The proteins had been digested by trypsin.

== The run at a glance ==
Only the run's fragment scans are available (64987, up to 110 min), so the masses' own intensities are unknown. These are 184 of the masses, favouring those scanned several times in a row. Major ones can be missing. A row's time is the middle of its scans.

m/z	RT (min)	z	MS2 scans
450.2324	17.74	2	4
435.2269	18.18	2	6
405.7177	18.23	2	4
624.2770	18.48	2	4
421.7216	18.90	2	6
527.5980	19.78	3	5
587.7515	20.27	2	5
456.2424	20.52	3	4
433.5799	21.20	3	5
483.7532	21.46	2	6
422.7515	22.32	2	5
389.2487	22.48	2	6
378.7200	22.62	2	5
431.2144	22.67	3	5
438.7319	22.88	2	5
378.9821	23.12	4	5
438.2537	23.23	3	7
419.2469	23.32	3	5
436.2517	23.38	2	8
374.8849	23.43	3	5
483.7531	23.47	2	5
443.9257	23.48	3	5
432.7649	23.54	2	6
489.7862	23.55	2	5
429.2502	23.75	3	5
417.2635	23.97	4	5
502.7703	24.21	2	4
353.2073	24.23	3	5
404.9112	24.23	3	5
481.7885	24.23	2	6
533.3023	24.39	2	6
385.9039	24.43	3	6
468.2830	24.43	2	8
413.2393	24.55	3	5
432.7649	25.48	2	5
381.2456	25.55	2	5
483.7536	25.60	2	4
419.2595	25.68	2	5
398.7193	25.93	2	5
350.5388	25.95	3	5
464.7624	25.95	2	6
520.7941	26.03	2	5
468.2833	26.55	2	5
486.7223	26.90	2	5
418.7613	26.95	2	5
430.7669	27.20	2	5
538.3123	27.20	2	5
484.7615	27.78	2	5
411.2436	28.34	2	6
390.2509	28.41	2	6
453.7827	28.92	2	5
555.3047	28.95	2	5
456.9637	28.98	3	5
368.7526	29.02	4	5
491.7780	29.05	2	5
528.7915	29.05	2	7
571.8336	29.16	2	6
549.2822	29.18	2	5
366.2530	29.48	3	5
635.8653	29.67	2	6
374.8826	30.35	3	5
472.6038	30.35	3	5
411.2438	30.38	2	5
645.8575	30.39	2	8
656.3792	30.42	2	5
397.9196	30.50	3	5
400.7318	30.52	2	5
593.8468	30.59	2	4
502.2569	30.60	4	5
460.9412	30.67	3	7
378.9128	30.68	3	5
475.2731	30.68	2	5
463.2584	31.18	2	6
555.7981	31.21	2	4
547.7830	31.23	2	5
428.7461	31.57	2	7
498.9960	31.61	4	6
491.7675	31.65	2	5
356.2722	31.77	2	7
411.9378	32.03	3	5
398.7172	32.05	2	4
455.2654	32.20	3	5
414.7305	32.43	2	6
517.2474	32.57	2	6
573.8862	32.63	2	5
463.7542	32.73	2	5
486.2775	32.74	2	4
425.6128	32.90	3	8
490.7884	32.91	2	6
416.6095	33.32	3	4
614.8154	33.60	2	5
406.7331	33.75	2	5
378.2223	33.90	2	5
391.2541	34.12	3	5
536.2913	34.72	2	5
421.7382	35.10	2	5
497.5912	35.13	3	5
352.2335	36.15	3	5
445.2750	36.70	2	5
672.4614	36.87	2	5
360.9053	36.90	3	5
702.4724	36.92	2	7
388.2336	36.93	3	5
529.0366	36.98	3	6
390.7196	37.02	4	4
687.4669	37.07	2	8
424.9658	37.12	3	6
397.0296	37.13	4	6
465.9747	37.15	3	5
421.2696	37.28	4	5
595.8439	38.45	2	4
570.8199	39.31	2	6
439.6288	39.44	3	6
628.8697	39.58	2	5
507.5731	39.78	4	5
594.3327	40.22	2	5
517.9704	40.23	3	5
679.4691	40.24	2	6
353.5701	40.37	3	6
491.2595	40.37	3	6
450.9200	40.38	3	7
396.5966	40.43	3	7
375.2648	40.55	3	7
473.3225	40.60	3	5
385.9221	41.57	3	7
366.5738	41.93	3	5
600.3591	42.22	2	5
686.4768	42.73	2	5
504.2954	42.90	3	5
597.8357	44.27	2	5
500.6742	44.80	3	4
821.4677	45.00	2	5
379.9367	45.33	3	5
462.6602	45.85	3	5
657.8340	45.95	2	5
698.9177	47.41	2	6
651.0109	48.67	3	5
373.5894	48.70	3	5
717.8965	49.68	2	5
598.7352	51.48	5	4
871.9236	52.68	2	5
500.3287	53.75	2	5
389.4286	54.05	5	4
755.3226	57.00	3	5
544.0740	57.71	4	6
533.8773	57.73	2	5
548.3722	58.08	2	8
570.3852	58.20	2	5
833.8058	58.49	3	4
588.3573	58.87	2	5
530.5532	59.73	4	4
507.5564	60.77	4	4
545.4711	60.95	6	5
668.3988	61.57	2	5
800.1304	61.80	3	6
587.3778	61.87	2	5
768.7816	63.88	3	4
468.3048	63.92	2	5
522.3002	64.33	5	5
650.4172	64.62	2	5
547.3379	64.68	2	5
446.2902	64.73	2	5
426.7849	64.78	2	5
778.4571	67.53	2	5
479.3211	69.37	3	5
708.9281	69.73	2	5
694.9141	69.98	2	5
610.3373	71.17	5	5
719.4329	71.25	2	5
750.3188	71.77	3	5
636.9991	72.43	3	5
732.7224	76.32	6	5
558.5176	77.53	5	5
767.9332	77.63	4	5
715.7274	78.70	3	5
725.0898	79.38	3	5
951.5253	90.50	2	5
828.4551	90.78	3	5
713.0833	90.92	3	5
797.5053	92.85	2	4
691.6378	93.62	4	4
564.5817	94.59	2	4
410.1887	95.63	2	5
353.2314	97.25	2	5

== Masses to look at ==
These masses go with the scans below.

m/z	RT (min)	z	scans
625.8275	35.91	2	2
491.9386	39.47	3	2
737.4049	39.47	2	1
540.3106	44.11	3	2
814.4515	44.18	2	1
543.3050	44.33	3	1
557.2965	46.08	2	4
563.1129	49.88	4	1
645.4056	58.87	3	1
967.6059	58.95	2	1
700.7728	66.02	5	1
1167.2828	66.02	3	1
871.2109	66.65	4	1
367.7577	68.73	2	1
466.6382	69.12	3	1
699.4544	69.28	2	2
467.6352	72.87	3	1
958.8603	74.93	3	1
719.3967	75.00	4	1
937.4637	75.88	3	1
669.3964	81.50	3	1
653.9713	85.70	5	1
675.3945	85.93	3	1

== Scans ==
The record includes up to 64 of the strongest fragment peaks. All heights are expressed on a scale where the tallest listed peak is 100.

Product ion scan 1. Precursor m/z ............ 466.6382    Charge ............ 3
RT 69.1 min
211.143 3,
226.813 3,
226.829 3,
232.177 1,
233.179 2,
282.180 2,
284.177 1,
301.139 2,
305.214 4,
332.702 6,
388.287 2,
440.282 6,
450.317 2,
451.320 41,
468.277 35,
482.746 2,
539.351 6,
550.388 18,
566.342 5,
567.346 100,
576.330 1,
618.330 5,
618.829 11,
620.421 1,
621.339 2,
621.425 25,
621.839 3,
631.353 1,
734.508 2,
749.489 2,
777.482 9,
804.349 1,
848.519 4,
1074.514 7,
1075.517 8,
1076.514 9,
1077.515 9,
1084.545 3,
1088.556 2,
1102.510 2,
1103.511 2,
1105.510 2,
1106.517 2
Annotation:
| m/z | ion |
|---|---|
| 211.143 | internal PI |
| 282.180 | internal PIA |
| 305.214 | whole tag |
| 440.282 | a1+ |
| 451.320 | y1+ |
| 468.277 | b1+ |
| 539.351 | a2+ |
| 550.388 | y2+ |
| 567.346 | b2+ |
| 621.425 | y3+ |
| 734.508 | y4+ |
| 749.489 | a4+ |
| 777.482 | b4+ |
| 848.519 | b5+ |
Rank 1: [TMTpro]-YVPIAVK[TMTpro] [secure]

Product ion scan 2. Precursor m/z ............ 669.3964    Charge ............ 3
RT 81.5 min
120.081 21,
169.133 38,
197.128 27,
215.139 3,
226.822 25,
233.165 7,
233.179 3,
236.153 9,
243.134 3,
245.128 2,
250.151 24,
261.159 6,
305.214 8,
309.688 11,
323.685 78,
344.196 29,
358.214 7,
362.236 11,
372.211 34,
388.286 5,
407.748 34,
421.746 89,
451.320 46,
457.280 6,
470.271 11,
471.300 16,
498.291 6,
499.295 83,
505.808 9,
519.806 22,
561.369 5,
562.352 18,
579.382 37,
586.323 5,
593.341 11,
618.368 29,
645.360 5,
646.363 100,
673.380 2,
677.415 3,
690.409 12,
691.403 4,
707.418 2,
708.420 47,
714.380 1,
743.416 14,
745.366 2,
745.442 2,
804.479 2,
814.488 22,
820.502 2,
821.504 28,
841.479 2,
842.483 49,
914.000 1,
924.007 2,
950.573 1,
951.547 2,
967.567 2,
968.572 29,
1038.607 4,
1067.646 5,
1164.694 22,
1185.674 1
Annotation:
| m/z | ion |
|---|---|
| 120.081 | Imm-F |
| 169.133 | internal PV-CO |
| 197.128 | internal PV |
| 215.139 | internal LE-CO |
| 233.165 | internal FL-CO |
| 243.134 | internal LE |
| 245.128 | internal FP |
| 250.151 | b2++ |
| 261.159 | internal FL |
| 305.214 | whole tag |
| 323.685 | b3++ |
| 344.196 | internal FPV |
| 362.236 | b1+ |
| 372.211 | b4++ |
| 421.746 | b5++ |
| 451.320 | y1+ |
| 457.280 | internal PVFL |
| 470.271 | b6++ |
| 471.300 | a2+ |
| 499.295 | b2+ |
| 519.806 | b7++ |
| 561.369 | y2-H2O+ |
| 562.352 | y2-NH3+ |
| 579.382 | y2+ |
| 586.323 | internal PVFLE |
| 593.341 | b8++ |
| 618.368 | a3+ |
| 646.363 | b3+ |
| 690.409 | y3-H2O+ |
| 708.420 | y3+ |
| 714.380 | internal PVFLEQ |
| 743.416 | b4+ |
| 745.442 | y10-H2O++ |
| 804.479 | y4-NH3+ |
| 814.488 | a5+ |
| 821.504 | y4+ |
| 842.483 | b5+ |
| 951.547 | y5-NH3+ |
| 968.572 | y5+ |
| 1038.607 | b7+ |
| 1067.646 | y6+ |
| 1164.694 | y7+ |
| 1185.674 | b8+ |
Rank 1: [TMTpro]-GHFPVPVFLEQK[TMTpro] [secure]

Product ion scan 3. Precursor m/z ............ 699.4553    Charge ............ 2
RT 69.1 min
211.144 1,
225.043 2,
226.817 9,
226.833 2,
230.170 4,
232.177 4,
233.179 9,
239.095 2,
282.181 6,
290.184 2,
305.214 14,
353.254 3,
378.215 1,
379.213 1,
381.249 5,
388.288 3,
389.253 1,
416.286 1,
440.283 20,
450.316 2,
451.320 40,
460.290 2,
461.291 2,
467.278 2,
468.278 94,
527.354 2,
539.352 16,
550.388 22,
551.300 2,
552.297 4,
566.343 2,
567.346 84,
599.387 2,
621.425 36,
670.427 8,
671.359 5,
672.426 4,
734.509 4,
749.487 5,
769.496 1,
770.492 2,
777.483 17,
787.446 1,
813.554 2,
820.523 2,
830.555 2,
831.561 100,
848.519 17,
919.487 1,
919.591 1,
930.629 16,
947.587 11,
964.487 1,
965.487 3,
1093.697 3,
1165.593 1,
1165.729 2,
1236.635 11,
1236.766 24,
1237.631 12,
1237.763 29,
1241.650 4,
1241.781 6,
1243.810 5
The same neutral mass as scan 1, at another charge and at about the same time. Recurring here: that scan's b1+, b2+, b4+, b5+, y1+, y2+, y3+ and y4+.
Annotation:
| m/z | ion |
|---|---|
| 211.144 | internal PI |
| 282.181 | internal PIA |
| 305.214 | whole tag |
| 381.249 | internal VPIA |
| 416.286 | y5++ |
| 440.283 | a1+ |
| 451.320 | y1+ |
| 468.278 | b1+ |
| 539.352 | a2+ |
| 550.388 | y2+ |
| 567.346 | b2+ |
| 621.425 | y3+ |
| 734.509 | y4+ |
| 749.487 | a4+ |
| 777.483 | b4+ |
| 820.523 | a5+ |
| 831.561 | y5+ |
| 848.519 | b5+ |
| 919.591 | a6+ |
| 930.629 | y6+ |
| 947.587 | b6+ |
Rank 1: [TMTpro]-YVPIAVK[TMTpro] [secure]

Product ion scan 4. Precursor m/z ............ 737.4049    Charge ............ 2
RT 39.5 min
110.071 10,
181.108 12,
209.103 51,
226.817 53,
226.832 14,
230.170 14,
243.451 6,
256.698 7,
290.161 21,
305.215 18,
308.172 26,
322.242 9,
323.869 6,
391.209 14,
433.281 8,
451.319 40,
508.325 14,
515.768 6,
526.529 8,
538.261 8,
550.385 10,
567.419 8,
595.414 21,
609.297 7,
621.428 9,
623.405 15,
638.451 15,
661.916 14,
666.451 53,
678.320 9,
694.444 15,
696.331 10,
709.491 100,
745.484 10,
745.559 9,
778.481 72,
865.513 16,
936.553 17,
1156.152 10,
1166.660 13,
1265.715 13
Annotation:
| m/z | ion |
|---|---|
| 110.071 | Imm-H |
| 181.108 | a2+ |
| 209.103 | b2+ |
| 290.161 | b3-H2O+ |
| 305.215 | whole tag |
| 308.172 | b3+ |
| 391.209 | b4-H2O+ |
| 451.319 | y1+ |
| 538.261 | b5+ |
| 550.385 | y2+ |
| 609.297 | b6+ |
| 678.320 | b7-H2O+ |
| 696.331 | b7+ |
| 778.481 | y4+ |
| 865.513 | y5+ |
| 936.553 | y6+ |
| 1265.715 | y9+ |
Rank 1: HAVTEASPMVK[TMTpro] [secure]

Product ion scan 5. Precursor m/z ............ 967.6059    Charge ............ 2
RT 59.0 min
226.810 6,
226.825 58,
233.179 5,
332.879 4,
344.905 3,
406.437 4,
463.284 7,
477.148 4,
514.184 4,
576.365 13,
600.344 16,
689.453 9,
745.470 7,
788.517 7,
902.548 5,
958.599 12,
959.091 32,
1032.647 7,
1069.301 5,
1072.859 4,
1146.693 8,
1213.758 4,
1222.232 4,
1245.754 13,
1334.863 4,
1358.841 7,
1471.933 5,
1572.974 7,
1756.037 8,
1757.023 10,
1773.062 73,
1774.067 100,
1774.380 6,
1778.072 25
Annotation:
| m/z | ion |
|---|---|
| 463.284 | b2+ |
| 576.365 | b3+ |
| 600.344 | y5+ |
| 689.453 | b4+ |
| 788.517 | b5+ |
| 902.548 | b6+ |
| 958.599 | precursor-H2O++ |
| 959.091 | precursor-NH3++ |
| 1032.647 | y6+ |
| 1146.693 | y7+ |
| 1245.754 | y8+ |
| 1334.863 | b7+ |
| 1358.841 | y9+ |
| 1471.933 | y10+ |
| 1572.974 | y11+ |
Rank 1: [TMTpro]-GTLIVNK[TMTpro]PQSLR [secure]

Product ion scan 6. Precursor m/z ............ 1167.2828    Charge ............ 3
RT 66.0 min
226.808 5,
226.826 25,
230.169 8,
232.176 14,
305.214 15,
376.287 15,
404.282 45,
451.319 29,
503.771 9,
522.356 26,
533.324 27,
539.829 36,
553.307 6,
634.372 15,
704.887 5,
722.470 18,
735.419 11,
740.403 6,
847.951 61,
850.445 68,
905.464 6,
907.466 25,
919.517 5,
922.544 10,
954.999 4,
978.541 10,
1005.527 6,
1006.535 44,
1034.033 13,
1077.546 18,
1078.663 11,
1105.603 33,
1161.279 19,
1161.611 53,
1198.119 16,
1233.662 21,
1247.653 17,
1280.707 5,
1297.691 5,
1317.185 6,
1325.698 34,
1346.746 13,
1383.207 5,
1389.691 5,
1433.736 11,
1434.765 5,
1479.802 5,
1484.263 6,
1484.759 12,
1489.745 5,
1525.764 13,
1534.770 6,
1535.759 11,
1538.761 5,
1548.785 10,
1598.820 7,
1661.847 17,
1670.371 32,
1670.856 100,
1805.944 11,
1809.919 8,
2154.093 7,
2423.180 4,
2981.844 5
Annotation:
| m/z | ion |
|---|---|
| 305.214 | whole tag |
| 376.287 | a1+ |
| 404.282 | b1+ |
| 451.319 | y1+ |
| 522.356 | y2+ |
| 533.324 | b2+ |
| 539.829 | y7++ |
| 634.372 | b3+ |
| 704.887 | y10++ |
| 722.470 | y4+ |
| 735.419 | b4+ |
| 740.403 | y11++ |
| 847.951 | y13++ |
| 850.445 | b5+ |
| 905.464 | y14++ |
| 907.466 | b6+ |
| 922.544 | y6+ |
| 954.999 | y15++ |
| 978.541 | a7+ |
| 1005.527 | y16++ |
| 1006.535 | b7+ |
| 1034.033 | y17++ |
| 1077.546 | y18++ |
| 1105.603 | b8+ |
| 1161.279 | precursor-H2O+++ |
| 1161.611 | precursor-NH3+++ |
| 1198.119 | y20++ |
| 1233.662 | b9+ |
| 1247.653 | y21++ |
| 1280.707 | y9+ |
| 1317.185 | y23-NH3++ |
| 1325.698 | y23++ |
| 1346.746 | b10+ |
| 1383.207 | y24++ |
| 1389.691 | b24++ |
| 1433.736 | y25++ |
| 1479.802 | y11+ |
| 1484.263 | y26++ |
| 1484.759 | y26++ isotope |
| 1489.745 | b26++ |
| 1548.785 | y27++ |
| 1805.944 | b15+ |
| 1809.919 | y14+ |
| 2154.093 | y18+ |
Rank 1: [TMTpro]-VETTDGVVQLSGTVDSQAQSDRAESIAK[TMTpro] [secure]

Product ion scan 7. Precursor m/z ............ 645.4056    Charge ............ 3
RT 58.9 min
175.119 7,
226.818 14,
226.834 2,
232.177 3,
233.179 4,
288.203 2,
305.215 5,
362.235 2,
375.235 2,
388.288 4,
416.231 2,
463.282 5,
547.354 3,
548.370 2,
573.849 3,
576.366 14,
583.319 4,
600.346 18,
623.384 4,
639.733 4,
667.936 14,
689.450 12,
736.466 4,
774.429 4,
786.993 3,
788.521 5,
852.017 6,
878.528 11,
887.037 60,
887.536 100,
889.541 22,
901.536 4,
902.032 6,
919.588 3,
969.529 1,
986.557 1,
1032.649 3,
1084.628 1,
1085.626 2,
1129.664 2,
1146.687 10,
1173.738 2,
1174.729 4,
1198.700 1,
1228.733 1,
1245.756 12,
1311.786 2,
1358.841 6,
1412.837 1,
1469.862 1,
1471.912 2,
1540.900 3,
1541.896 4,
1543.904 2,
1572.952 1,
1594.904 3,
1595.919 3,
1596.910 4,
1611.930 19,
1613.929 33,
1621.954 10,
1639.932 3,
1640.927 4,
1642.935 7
Same neutral mass as scan 5, at another charge and at about the same time. Recurring here: scan 5's b4+, b5+, y5+, y6+, y7+, y8+, y9+ and y10+.
Annotation:
| m/z | ion |
|---|---|
| 175.119 | y1+ |
| 288.203 | y2+ |
| 305.215 | whole tag |
| 362.235 | b1+ |
| 375.235 | y3+ |
| 463.282 | b2+ |
| 548.370 | a3+ |
| 573.849 | y7++ |
| 576.366 | b3+ |
| 583.319 | y5-NH3+ |
| 600.346 | y5+ |
| 623.384 | y8++ |
| 639.733 | precursor-NH3+++ |
| 667.936 | b7++ |
| 689.450 | b4+ |
| 736.466 | y10++ |
| 786.993 | y11++ |
| 788.521 | b5+ |
| 1032.649 | y6+ |
| 1129.664 | y7-NH3+ |
| 1146.687 | y7+ |
| 1228.733 | y8-NH3+ |
| 1245.756 | y8+ |
| 1358.841 | y9+ |
| 1471.912 | y10+ |
Rank 1: [TMTpro]-GTLIVNK[TMTpro]PQSLR [secure]

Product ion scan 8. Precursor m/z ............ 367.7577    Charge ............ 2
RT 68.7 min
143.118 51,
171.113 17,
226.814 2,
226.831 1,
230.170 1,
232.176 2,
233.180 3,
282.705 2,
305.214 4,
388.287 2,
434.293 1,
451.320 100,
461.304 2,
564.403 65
Annotation: none
Rank 1: unidentified

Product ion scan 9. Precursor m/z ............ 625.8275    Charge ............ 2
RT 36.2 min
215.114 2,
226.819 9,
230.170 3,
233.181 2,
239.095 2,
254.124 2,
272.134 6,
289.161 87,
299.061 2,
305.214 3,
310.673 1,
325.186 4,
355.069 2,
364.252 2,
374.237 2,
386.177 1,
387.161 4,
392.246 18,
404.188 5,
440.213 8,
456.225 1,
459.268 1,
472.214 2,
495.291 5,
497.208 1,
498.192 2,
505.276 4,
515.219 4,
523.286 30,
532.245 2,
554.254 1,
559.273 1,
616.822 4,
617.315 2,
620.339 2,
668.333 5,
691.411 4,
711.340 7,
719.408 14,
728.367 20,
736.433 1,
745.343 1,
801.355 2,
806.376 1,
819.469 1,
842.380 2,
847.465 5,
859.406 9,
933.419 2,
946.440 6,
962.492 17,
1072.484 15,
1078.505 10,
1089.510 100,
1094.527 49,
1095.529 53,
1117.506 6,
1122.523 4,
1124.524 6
Annotation:
| m/z | ion |
|---|---|
| 215.114 | y2-NH3+ |
| 272.134 | y3-NH3+ |
| 289.161 | y3+ |
| 305.214 | whole tag |
| 325.186 | internal PVQ |
| 364.252 | a1+ |
| 386.177 | y4-H2O+ |
| 387.161 | y4-NH3+ |
| 392.246 | b1+ |
| 404.188 | y4+ |
| 440.213 | internal PVQD |
| 456.225 | internal MPVQ |
| 495.291 | a2+ |
| 505.276 | b2-H2O+ |
| 515.219 | y5-NH3+ |
| 523.286 | b2+ |
| 532.245 | y5+ |
| 554.254 | internal PVQDGG |
| 616.822 | precursor-H2O++ |
| 617.315 | precursor-NH3++ |
| 620.339 | b3+ |
| 691.411 | a4+ |
| 711.340 | y7-NH3+ |
| 719.408 | b4+ |
| 728.367 | y7+ |
| 819.469 | a5+ |
| 842.380 | y8-NH3+ |
| 847.465 | b5+ |
| 859.406 | y8+ |
| 962.492 | b6+ |
Rank 1: [TMTpro]-SMPVQDGGR [secure]

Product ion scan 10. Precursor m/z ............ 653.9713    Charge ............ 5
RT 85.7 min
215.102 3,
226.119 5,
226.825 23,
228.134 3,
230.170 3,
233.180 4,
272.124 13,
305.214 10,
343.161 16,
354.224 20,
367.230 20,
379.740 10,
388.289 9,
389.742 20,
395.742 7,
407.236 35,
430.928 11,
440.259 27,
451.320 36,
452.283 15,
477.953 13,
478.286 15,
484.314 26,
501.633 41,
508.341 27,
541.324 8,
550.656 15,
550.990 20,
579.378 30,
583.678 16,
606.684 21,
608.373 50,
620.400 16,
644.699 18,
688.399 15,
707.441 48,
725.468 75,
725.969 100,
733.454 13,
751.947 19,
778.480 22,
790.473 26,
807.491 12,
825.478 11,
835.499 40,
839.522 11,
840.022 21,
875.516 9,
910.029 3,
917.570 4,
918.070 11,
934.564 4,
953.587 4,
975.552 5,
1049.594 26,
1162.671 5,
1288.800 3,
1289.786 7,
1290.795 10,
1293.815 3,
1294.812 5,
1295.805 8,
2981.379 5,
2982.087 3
Annotation:
| m/z | ion |
|---|---|
| 305.214 | whole tag |
| 343.161 | internal ENV |
| 367.230 | y4++ |
| 395.742 | y5++ |
| 407.236 | b5+++ |
| 440.259 | b6+++ |
| 451.320 | y1+ |
| 477.953 | b7+++ |
| 478.286 | b7+++ isotope |
| 501.633 | b8+++ |
| 508.341 | y2+ |
| 550.656 | b9+++ |
| 550.990 | b9+++ isotope |
| 583.678 | b10+++ |
| 688.399 | b13+++ |
| 733.454 | y4+ |
| 751.947 | b8++ |
| 790.473 | y5+ |
| 825.478 | b9++ |
| 975.552 | b12++ |
Rank 1: [TMTpro]-ETK[TMTpro]HDVIAFVSNLAENVGPQGK[TMTpro] [probable]
Probably mixed in: [TMTpro]-FVGVAGVDLPLK[TMTpro]DLQK[TMTpro] (4+, m/z 653.65): y2+ 579.378, b3+ 608.373, b4+ 707.441, b5+ 778.480, y4+ 807.491, b6+ 835.499, b7+ 934.564, b8+ 1049.594

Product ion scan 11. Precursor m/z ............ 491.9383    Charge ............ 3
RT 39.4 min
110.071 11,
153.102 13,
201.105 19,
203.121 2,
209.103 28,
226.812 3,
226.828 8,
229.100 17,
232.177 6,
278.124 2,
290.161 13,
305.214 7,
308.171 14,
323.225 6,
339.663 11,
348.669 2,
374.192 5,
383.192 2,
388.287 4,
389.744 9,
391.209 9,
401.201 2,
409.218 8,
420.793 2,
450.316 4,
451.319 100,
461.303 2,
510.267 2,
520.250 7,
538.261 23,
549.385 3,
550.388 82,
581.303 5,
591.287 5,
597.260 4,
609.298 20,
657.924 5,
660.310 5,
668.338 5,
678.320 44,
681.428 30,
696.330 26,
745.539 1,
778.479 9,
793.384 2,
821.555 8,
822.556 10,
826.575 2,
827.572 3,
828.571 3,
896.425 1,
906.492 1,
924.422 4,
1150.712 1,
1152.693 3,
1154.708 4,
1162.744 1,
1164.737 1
Same neutral mass as scan 4, in a different charge state and at about the same time. The peaks in common include that scan's b2+, b3+, b5+, b6+, b7+, y1+, y2+ and y4+.
Annotation:
| m/z | ion |
|---|---|
| 110.071 | Imm-H |
| 201.105 | internal PM-CO |
| 209.103 | b2+ |
| 229.100 | internal PM |
| 290.161 | b3-H2O+ |
| 305.214 | whole tag |
| 308.171 | b3+ |
| 339.663 | b7-H2O++ |
| 348.669 | b7++ |
| 389.744 | y4++ |
| 391.209 | b4-H2O+ |
| 401.201 | internal AVTE |
| 409.218 | b4+ |
| 451.319 | y1+ |
| 510.267 | a5+ |
| 520.250 | b5-H2O+ |
| 538.261 | b5+ |
| 550.388 | y2+ |
| 581.303 | a6+ |
| 591.287 | b6-H2O+ |
| 609.298 | b6+ |
| 668.338 | a7+ |
| 678.320 | b7-H2O+ |
| 681.428 | y3+ |
| 696.330 | b7+ |
| 778.479 | y4+ |
| 793.384 | b8+ |
| 896.425 | a9+ |
| 924.422 | b9+ |
Rank 1: HAVTEASPMVK[TMTpro] [secure]

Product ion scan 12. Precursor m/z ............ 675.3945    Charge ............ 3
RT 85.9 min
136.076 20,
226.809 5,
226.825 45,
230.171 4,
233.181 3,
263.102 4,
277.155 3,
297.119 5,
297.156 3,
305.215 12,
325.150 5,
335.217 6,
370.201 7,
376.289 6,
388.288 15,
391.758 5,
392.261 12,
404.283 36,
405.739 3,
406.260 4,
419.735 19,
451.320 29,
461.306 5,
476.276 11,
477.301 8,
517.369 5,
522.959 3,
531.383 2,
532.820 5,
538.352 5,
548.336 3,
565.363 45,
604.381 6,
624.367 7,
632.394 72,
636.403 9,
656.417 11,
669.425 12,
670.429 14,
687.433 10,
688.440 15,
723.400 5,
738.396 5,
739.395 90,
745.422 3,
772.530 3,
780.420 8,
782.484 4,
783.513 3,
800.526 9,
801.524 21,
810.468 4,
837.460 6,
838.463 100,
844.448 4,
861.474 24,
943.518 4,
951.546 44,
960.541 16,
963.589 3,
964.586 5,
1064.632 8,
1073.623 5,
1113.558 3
Annotation:
| m/z | ion |
|---|---|
| 263.102 | internal FD |
| 297.119 | internal D[Dehydrated]AGA |
| 305.215 | whole tag |
| 325.150 | internal VD[Dehydrated]AG |
| 406.260 | b1+ |
| 451.320 | y1+ |
| 477.301 | b2+ |
| 548.336 | y2-NH3+ |
| 565.363 | y2+ |
| 624.367 | b3+ |
| 636.403 | y3+ |
| 739.395 | b4+ |
| 810.468 | a5+ |
| 838.463 | b5+ |
| 844.448 | y6-NH3+ |
| 861.474 | y6+ |
| 943.518 | y7-NH3+ |
| 951.546 | b6+ |
| 960.541 | y7+ |
| 1064.632 | b7+ |
| 1073.623 | y8+ |
Rank 1: [TMTpro]-TAFDVILVD[Dehydrated]AGANK[TMTpro] [probable]

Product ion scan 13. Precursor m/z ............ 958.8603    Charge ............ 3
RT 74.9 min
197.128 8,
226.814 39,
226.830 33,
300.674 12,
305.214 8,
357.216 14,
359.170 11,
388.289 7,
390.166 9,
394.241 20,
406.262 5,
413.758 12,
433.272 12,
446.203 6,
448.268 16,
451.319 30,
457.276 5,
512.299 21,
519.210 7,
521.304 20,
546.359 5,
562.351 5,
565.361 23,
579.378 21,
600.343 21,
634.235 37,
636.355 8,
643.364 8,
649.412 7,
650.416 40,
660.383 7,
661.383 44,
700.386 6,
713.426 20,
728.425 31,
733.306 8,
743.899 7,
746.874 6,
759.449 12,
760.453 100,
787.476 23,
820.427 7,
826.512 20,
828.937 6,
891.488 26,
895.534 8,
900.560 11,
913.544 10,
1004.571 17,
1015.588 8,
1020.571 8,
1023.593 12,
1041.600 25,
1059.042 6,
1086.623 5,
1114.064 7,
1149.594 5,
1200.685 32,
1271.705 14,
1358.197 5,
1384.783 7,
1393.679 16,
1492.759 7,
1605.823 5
Annotation:
| m/z | ion |
|---|---|
| 197.128 | internal PV |
| 300.674 | b3++ |
| 305.214 | whole tag |
| 357.216 | b4++ |
| 359.170 | internal PFN |
| 406.262 | b1+ |
| 413.758 | b5++ |
| 446.203 | internal PFNS |
| 448.268 | b6-H2O++ |
| 451.319 | y1+ |
| 457.276 | b6++ |
| 512.299 | b7-H2O++ |
| 521.304 | b7++ |
| 565.361 | y2+ |
| 600.343 | b3+ |
| 643.364 | b9++ |
| 700.386 | b10++ |
| 713.426 | b4+ |
| 728.425 | y3+ |
| 743.899 | b11++ |
| 826.512 | b5+ |
| 828.937 | b13-H2O++ |
| 891.488 | y4+ |
| 895.534 | b6-H2O+ |
| 913.544 | b6+ |
| 1004.571 | y5+ |
| 1023.593 | b7-H2O+ |
| 1041.600 | b7+ |
| 1086.623 | y6-NH3+ |
| 1200.685 | y7+ |
Rank 1: [TMTpro]-TGHLLSQPFNSSTPVLYYNK[TMTpro] [secure]
Probably mixed in: [TMTpro]-QLDVPYEEDVIANADIHAQK[TMTpro] (3+, m/z 959.51): b2+ 546.359, y2+ 579.378, y3+ 650.416, b3+ 661.383, b4+ 760.453, y4+ 787.476, y5+ 900.560, y6+ 1015.588, b6+ 1020.571, y9+ 1271.705, y10+ 1384.783, b9+ 1393.679, b11+ 1605.823

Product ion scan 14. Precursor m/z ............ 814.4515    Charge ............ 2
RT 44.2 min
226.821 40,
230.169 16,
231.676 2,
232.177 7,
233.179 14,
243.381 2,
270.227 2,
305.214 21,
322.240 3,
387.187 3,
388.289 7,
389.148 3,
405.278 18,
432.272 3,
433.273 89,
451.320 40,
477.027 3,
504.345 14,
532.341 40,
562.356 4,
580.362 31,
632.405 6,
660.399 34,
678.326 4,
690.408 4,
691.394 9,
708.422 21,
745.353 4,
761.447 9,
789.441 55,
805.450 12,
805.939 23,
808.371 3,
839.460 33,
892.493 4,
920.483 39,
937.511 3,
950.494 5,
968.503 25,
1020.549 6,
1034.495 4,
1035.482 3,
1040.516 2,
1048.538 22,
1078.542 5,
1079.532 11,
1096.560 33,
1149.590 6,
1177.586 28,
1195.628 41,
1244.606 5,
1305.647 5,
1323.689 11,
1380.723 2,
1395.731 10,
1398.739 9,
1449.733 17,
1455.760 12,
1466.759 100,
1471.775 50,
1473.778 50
Annotation:
| m/z | ion |
|---|---|
| 305.214 | whole tag |
| 389.148 | internal QEM |
| 405.278 | a1+ |
| 433.273 | b1+ |
| 451.320 | y1+ |
| 504.345 | a2+ |
| 532.341 | b2+ |
| 562.356 | y2-H2O+ |
| 580.362 | y2+ |
| 632.405 | a3+ |
| 660.399 | b3+ |
| 690.408 | y3-H2O+ |
| 691.394 | y3-NH3+ |
| 708.422 | y3+ |
| 761.447 | a4+ |
| 789.441 | b4+ |
| 805.450 | precursor-H2O++ |
| 805.939 | precursor-NH3++ |
| 839.460 | y4+ |
| 892.493 | a5+ |
| 920.483 | b5+ |
| 950.494 | y5-H2O+ |
| 968.503 | y5+ |
| 1020.549 | a6+ |
| 1048.538 | b6+ |
| 1078.542 | y6-H2O+ |
| 1079.532 | y6-NH3+ |
| 1096.560 | y6+ |
| 1149.590 | a7+ |
| 1177.586 | b7+ |
| 1195.628 | y7+ |
Rank 1: [TMTpro]-QVQEMQEK[TMTpro] [secure]

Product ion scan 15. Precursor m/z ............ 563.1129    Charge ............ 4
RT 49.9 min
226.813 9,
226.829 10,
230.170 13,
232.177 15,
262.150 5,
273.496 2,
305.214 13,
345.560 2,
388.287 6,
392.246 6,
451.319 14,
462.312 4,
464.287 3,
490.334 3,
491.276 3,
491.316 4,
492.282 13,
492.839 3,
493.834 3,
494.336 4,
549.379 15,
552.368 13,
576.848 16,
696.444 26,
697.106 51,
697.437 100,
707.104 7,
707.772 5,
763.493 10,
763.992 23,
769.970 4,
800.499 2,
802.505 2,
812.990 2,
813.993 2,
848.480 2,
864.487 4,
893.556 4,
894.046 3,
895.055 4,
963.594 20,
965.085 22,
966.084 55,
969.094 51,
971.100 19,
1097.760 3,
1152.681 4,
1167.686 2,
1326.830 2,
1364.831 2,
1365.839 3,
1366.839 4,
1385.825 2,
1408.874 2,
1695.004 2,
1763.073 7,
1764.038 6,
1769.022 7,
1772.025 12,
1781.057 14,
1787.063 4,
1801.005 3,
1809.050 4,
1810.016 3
Annotation:
| m/z | ion |
|---|---|
| 305.214 | whole tag |
| 392.246 | b1+ |
| 451.319 | y1+ |
| 462.312 | b3++ |
| 491.316 | b2+ |
| 492.839 | y3++ |
| 549.379 | y4++ |
| 552.368 | y2+ |
| 576.848 | b5++ |
| 1097.760 | y4+ |
| 1152.681 | b5+ |
| 1326.830 | y6+ |
Rank 1: [TMTpro]-SVK[TMTpro]NDLK[TMTpro]TK[TMTpro] [probable]

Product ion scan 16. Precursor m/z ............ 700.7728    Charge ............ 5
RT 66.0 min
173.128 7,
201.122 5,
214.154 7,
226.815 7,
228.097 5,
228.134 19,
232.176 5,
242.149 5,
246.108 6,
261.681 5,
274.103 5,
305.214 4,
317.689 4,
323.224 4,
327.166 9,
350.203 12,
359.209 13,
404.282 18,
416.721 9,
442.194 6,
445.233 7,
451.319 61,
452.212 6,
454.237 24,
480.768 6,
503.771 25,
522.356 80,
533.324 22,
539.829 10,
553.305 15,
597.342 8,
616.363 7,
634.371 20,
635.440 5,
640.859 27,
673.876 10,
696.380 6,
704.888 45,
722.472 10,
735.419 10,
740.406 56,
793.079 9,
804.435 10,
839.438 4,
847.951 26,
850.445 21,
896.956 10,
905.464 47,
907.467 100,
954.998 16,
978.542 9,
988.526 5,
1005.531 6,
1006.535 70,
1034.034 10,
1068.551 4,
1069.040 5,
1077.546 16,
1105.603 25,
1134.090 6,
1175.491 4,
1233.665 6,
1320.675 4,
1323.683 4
Same neutral mass as scan 6, at another charge and at about the same time. Shared peaks include that scan's y10++, y11++, y13++, y14++, y15++, y16++, y17++ and y18++.
Annotation:
| m/z | ion |
|---|---|
| 173.128 | internal LS-CO |
| 201.122 | internal LS |
| 214.154 | internal QL-CO |
| 228.097 | internal SGT-H2O |
| 228.134 | internal VQ |
| 242.149 | internal QL |
| 246.108 | internal SGT |
| 261.681 | y2++ |
| 274.103 | internal TDG |
| 305.214 | whole tag |
| 404.282 | b1+ |
| 451.319 | y1+ |
| 522.356 | y2+ |
| 533.324 | b2+ |
| 539.829 | y7++ |
| 597.342 | y8++ |
| 616.363 | b3-H2O+ |
| 634.371 | b3+ |
| 635.440 | y3+ |
| 640.859 | y9++ |
| 696.380 | y10-NH3++ |
| 704.888 | y10++ |
| 722.472 | y4+ |
| 735.419 | b4+ |
| 740.406 | y11++ |
| 804.435 | y12++ |
| 839.438 | y13-NH3++ |
| 847.951 | y13++ |
| 850.445 | b5+ |
| 896.956 | y14-NH3++ |
| 905.464 | y14++ |
| 907.467 | b6+ |
| 954.998 | y15++ |
| 978.542 | a7+ |
| 988.526 | b7-H2O+ |
| 1005.531 | y16++ |
| 1006.535 | b7+ |
| 1034.034 | y17++ |
| 1068.551 | y18-H2O++ |
| 1069.040 | y18-NH3++ |
| 1077.546 | y18++ |
| 1105.603 | b8+ |
| 1134.090 | y19++ |
| 1233.665 | b9+ |
Rank 1: [TMTpro]-VETTDGVVQLSGTVDSQAQSDRAESIAK[TMTpro] [secure]

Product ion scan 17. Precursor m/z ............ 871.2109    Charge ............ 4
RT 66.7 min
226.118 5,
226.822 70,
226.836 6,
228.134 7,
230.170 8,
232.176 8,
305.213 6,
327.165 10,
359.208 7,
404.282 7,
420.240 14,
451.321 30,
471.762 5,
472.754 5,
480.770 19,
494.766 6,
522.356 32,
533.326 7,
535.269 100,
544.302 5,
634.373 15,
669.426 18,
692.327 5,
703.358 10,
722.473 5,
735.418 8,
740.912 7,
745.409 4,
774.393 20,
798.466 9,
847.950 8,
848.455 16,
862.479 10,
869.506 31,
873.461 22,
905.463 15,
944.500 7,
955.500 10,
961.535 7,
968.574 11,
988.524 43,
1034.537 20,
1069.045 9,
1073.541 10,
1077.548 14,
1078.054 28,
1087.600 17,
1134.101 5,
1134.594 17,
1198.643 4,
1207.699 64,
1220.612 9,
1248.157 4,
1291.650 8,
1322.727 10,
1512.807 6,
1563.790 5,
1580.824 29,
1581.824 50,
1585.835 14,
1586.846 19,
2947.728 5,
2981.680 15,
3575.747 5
Annotation:
| m/z | ion |
|---|---|
| 305.213 | whole tag |
| 404.282 | b1+ |
| 451.321 | y1+ |
| 522.356 | y2+ |
| 533.326 | b2+ |
| 634.373 | b3+ |
| 722.473 | y4+ |
| 735.418 | b4+ |
| 847.950 | y13++ |
| 848.455 | y13++ isotope |
| 905.463 | y14++ |
| 988.524 | b7+ |
| 1069.045 | y18-NH3++ |
| 1077.548 | y18++ |
| 1078.054 | y18++ isotope |
| 1087.600 | b8+ |
| 1134.101 | y19++ |
Rank 1: [TMTpro]-VETTD[Dehydrated]GVVQLSGTVDSQAQSDRAESIAK[TMTpro] [outside chance]; or [TMTpro]-VETT[Dehydrated]DGVVQLSGTVDSQAQSDRAESIAK[TMTpro] [outside chance]
Localization is not certain.

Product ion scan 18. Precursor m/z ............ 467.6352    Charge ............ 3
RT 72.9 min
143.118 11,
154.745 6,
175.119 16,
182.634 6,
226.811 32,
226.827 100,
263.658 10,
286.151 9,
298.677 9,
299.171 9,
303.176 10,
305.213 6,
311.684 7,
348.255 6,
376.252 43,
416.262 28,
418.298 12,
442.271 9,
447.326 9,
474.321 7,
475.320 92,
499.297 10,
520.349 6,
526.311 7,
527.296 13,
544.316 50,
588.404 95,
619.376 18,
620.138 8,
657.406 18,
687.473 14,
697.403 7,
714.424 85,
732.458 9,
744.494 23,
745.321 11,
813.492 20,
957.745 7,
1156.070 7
Annotation:
| m/z | ion |
|---|---|
| 175.119 | y1+ |
| 286.151 | y2-NH3+ |
| 299.171 | internal GIQ |
| 303.176 | y2+ |
| 305.213 | whole tag |
| 348.255 | a1+ |
| 376.252 | b1+ |
| 416.262 | y3+ |
| 447.326 | a2+ |
| 475.320 | b2+ |
| 526.311 | y4-H2O+ |
| 527.296 | y4-NH3+ |
| 544.316 | y4+ |
| 588.404 | b3+ |
| 657.406 | y5+ |
| 687.473 | b4+ |
| 697.403 | y6-NH3+ |
| 714.424 | y6+ |
| 744.494 | b5+ |
| 813.492 | y7+ |
Rank 1: [TMTpro]-AVLVGIQLQR [secure]

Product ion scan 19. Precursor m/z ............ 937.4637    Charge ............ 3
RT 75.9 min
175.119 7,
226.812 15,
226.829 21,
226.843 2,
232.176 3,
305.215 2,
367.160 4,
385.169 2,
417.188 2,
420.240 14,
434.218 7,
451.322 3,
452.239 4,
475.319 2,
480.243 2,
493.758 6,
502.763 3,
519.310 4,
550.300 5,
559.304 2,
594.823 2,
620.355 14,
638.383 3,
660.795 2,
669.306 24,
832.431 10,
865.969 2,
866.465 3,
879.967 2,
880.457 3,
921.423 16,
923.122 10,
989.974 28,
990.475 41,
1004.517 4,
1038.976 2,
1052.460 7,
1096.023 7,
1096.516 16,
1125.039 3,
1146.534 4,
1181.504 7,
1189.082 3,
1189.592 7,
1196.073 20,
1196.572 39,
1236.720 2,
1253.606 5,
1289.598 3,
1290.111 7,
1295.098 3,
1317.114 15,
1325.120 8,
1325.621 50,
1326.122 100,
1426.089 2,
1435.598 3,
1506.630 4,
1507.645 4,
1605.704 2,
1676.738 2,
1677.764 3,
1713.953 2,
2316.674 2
Annotation:
| m/z | ion |
|---|---|
| 175.119 | y1+ |
| 305.215 | whole tag |
| 385.169 | internal TPDA |
| 417.188 | y3-NH3+ |
| 420.240 | b1+ |
| 434.218 | y3+ |
| 519.310 | b2+ |
| 620.355 | b3+ |
| 660.795 | y11-NH3++ |
| 669.306 | y11++ |
| 832.431 | b5+ |
| 879.967 | b14++ |
| 921.423 | y8+ |
| 989.974 | y18++ |
| 990.475 | y18++ isotope |
| 1004.517 | b7+ |
| 1038.976 | y19-NH3++ |
| 1052.460 | y9+ |
| 1096.023 | y20++ |
| 1096.516 | y20++ isotope |
| 1146.534 | y21++ |
| 1181.504 | y10+ |
| 1189.082 | b20++ |
| 1189.592 | b20++ isotope |
| 1196.073 | y22++ |
| 1196.572 | y22++ isotope |
| 1435.598 | y12-NH3+ |
| 1506.630 | y13-NH3+ |
| 1507.645 | y13-NH3+ isotope |
| 1605.704 | y14-NH3+ |
| 1676.738 | y15-NH3+ |
Rank 1: [TMTpro]-DVTPDATLAVADREMPGFGEQMR [secure]

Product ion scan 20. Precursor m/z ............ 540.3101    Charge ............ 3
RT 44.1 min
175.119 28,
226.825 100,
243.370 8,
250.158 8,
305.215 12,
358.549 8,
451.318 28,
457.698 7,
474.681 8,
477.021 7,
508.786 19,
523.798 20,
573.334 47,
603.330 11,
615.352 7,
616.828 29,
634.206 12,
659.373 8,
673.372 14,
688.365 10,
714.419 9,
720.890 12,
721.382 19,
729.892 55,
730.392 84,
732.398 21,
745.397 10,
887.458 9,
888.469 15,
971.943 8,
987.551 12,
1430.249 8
Annotation:
| m/z | ion |
|---|---|
| 175.119 | y1+ |
| 305.215 | whole tag |
| 523.798 | b7++ |
| 573.334 | y5+ |
| 615.352 | b3-NH3+ |
| 616.828 | b9++ |
| 673.372 | b10++ |
| 688.365 | y6+ |
| 714.419 | b4-NH3+ |
| 888.469 | y8+ |
| 987.551 | y9+ |
Rank 1: [TMTpro]-GNRVTVDGEIVR [secure]

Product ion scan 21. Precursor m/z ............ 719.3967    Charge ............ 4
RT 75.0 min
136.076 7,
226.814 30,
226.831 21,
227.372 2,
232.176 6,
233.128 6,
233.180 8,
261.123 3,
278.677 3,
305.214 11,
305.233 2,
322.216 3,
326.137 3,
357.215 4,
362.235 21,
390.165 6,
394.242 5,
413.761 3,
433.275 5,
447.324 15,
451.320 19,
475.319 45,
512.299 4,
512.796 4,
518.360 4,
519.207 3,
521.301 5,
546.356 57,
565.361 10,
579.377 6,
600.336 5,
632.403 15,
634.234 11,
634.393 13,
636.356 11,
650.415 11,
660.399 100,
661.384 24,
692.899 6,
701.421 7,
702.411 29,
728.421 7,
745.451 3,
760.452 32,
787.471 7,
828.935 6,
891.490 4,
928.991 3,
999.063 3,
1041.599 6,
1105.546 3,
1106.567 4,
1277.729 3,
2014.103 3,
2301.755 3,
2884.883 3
Same neutral mass as scan 13, at another charge and at about the same time. Recurring here: that scan's b4++, b5++, b7+, b7++, y1+, y2+, y3+ and y4+.
Annotation:
| m/z | ion |
|---|---|
| 136.076 | Imm-Y |
| 305.214 | whole tag |
| 357.215 | b4++ |
| 413.761 | b5++ |
| 451.320 | y1+ |
| 512.299 | b7-H2O++ |
| 512.796 | b7-NH3++ |
| 521.301 | b7++ |
| 565.361 | y2+ |
| 600.336 | b3+ |
| 728.421 | y3+ |
| 828.935 | b13-H2O++ |
| 891.490 | y4+ |
| 1041.599 | b7+ |
Rank 1: [TMTpro]-TGHLLSQPFNSSTPVLYYNK[TMTpro] [probable]
Probably mixed in: [TMTpro]-QLDVPYEEDVIANADIHAQK[TMTpro] (4+, m/z 719.89): b2+ 546.356, y2+ 579.377, y3+ 650.415, b3+ 661.384, b4+ 760.452, y4+ 787.471

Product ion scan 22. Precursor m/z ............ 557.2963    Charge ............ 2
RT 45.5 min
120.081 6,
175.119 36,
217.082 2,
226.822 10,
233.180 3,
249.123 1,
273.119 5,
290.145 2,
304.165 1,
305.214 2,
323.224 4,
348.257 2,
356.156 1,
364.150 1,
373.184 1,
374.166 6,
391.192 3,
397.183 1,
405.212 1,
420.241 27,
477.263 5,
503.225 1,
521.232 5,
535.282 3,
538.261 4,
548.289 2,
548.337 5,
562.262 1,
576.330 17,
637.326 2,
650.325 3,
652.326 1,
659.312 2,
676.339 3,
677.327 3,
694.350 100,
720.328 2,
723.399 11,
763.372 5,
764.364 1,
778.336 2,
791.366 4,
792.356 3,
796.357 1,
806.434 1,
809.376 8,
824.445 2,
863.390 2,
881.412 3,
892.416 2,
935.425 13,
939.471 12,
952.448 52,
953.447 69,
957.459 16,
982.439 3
Annotation:
| m/z | ion |
|---|---|
| 120.081 | Imm-F |
| 175.119 | y1+ |
| 217.082 | internal TD |
| 249.123 | internal FT |
| 273.119 | y2-NH3+ |
| 290.145 | y2+ |
| 304.165 | internal GVF |
| 305.214 | whole tag |
| 364.150 | internal FTD |
| 373.184 | y3-H2O+ |
| 374.166 | y3-NH3+ |
| 391.192 | y3+ |
| 405.212 | internal GVFT |
| 420.241 | b1+ |
| 477.263 | b2+ |
| 521.232 | y4-NH3+ |
| 538.261 | y4+ |
| 548.289 | precursor-H2O++ |
| 548.337 | a3+ |
| 576.330 | b3+ |
| 637.326 | y5+ |
| 676.339 | y6-H2O+ |
| 677.327 | y6-NH3+ |
| 694.350 | y6+ |
| 723.399 | b4+ |
| 806.434 | b5-H2O+ |
| 824.445 | b5+ |
| 939.471 | b6+ |
Rank 1: [TMTpro]-N[Deamidated]GVFTDR [secure]

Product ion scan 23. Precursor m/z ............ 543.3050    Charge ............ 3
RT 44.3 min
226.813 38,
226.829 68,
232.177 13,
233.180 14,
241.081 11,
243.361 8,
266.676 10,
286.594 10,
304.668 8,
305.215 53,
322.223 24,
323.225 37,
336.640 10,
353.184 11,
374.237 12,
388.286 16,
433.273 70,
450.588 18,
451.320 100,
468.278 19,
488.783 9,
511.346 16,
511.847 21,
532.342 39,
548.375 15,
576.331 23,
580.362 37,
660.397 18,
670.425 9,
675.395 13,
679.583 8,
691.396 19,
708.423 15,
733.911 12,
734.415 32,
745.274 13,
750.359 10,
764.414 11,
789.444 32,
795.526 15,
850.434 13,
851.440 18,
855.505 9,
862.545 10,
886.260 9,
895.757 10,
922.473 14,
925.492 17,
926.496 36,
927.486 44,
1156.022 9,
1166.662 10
The same neutral mass as scan 14, in a different charge state and at about the same time. Recurring here: that scan's b1+, b2+, b3+, b4+, y1+, y2+ and y3+.
Annotation:
| m/z | ion |
|---|---|
| 305.215 | whole tag |
| 433.273 | b1+ |
| 451.320 | y1+ |
| 532.342 | b2+ |
| 580.362 | y2+ |
| 660.397 | b3+ |
| 691.396 | y3-NH3+ |
| 708.423 | y3+ |
| 789.444 | b4+ |
Rank 1: [TMTpro]-QVQEMQEK[TMTpro] [secure]

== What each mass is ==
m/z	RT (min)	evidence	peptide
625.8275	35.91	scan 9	[TMTpro]-SMPVQDGGR
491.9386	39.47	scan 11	HAVTEASPMVK[TMTpro]
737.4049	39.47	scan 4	HAVTEASPMVK[TMTpro]
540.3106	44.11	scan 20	[TMTpro]-GNRVTVDGEIVR
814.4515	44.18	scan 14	[TMTpro]-QVQEMQEK[TMTpro]
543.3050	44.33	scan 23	[TMTpro]-QVQEMQEK[TMTpro]
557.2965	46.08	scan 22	[TMTpro]-N[Deamidated]GVFTDR
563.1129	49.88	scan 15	[TMTpro]-SVK[TMTpro]NDLK[TMTpro]TK[TMTpro]
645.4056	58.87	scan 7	[TMTpro]-GTLIVNK[TMTpro]PQSLR
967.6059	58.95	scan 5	[TMTpro]-GTLIVNK[TMTpro]PQSLR
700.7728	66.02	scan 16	[TMTpro]-VETTDGVVQLSGTVDSQAQSDRAESIAK[TMTpro]
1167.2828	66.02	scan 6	[TMTpro]-VETTDGVVQLSGTVDSQAQSDRAESIAK[TMTpro]
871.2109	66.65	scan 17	[TMTpro]-VETTD[Dehydrated]GVVQLSGTVDSQAQSDRAESIAK[TMTpro] (only a guess)
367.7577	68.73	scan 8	unknown
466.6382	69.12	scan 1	[TMTpro]-YVPIAVK[TMTpro]
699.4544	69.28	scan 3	[TMTpro]-YVPIAVK[TMTpro]
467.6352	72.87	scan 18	[TMTpro]-AVLVGIQLQR
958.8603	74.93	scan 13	[TMTpro]-TGHLLSQPFNSSTPVLYYNK[TMTpro]
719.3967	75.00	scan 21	[TMTpro]-TGHLLSQPFNSSTPVLYYNK[TMTpro]
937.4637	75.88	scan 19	[TMTpro]-DVTPDATLAVADREMPGFGEQMR
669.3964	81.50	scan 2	[TMTpro]-GHFPVPVFLEQK[TMTpro]
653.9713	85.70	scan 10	[TMTpro]-ETK[TMTpro]HDVIAFVSNLAENVGPQGK[TMTpro]
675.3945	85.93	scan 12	[TMTpro]-TAFDVILVD[Dehydrated]AGANK[TMTpro]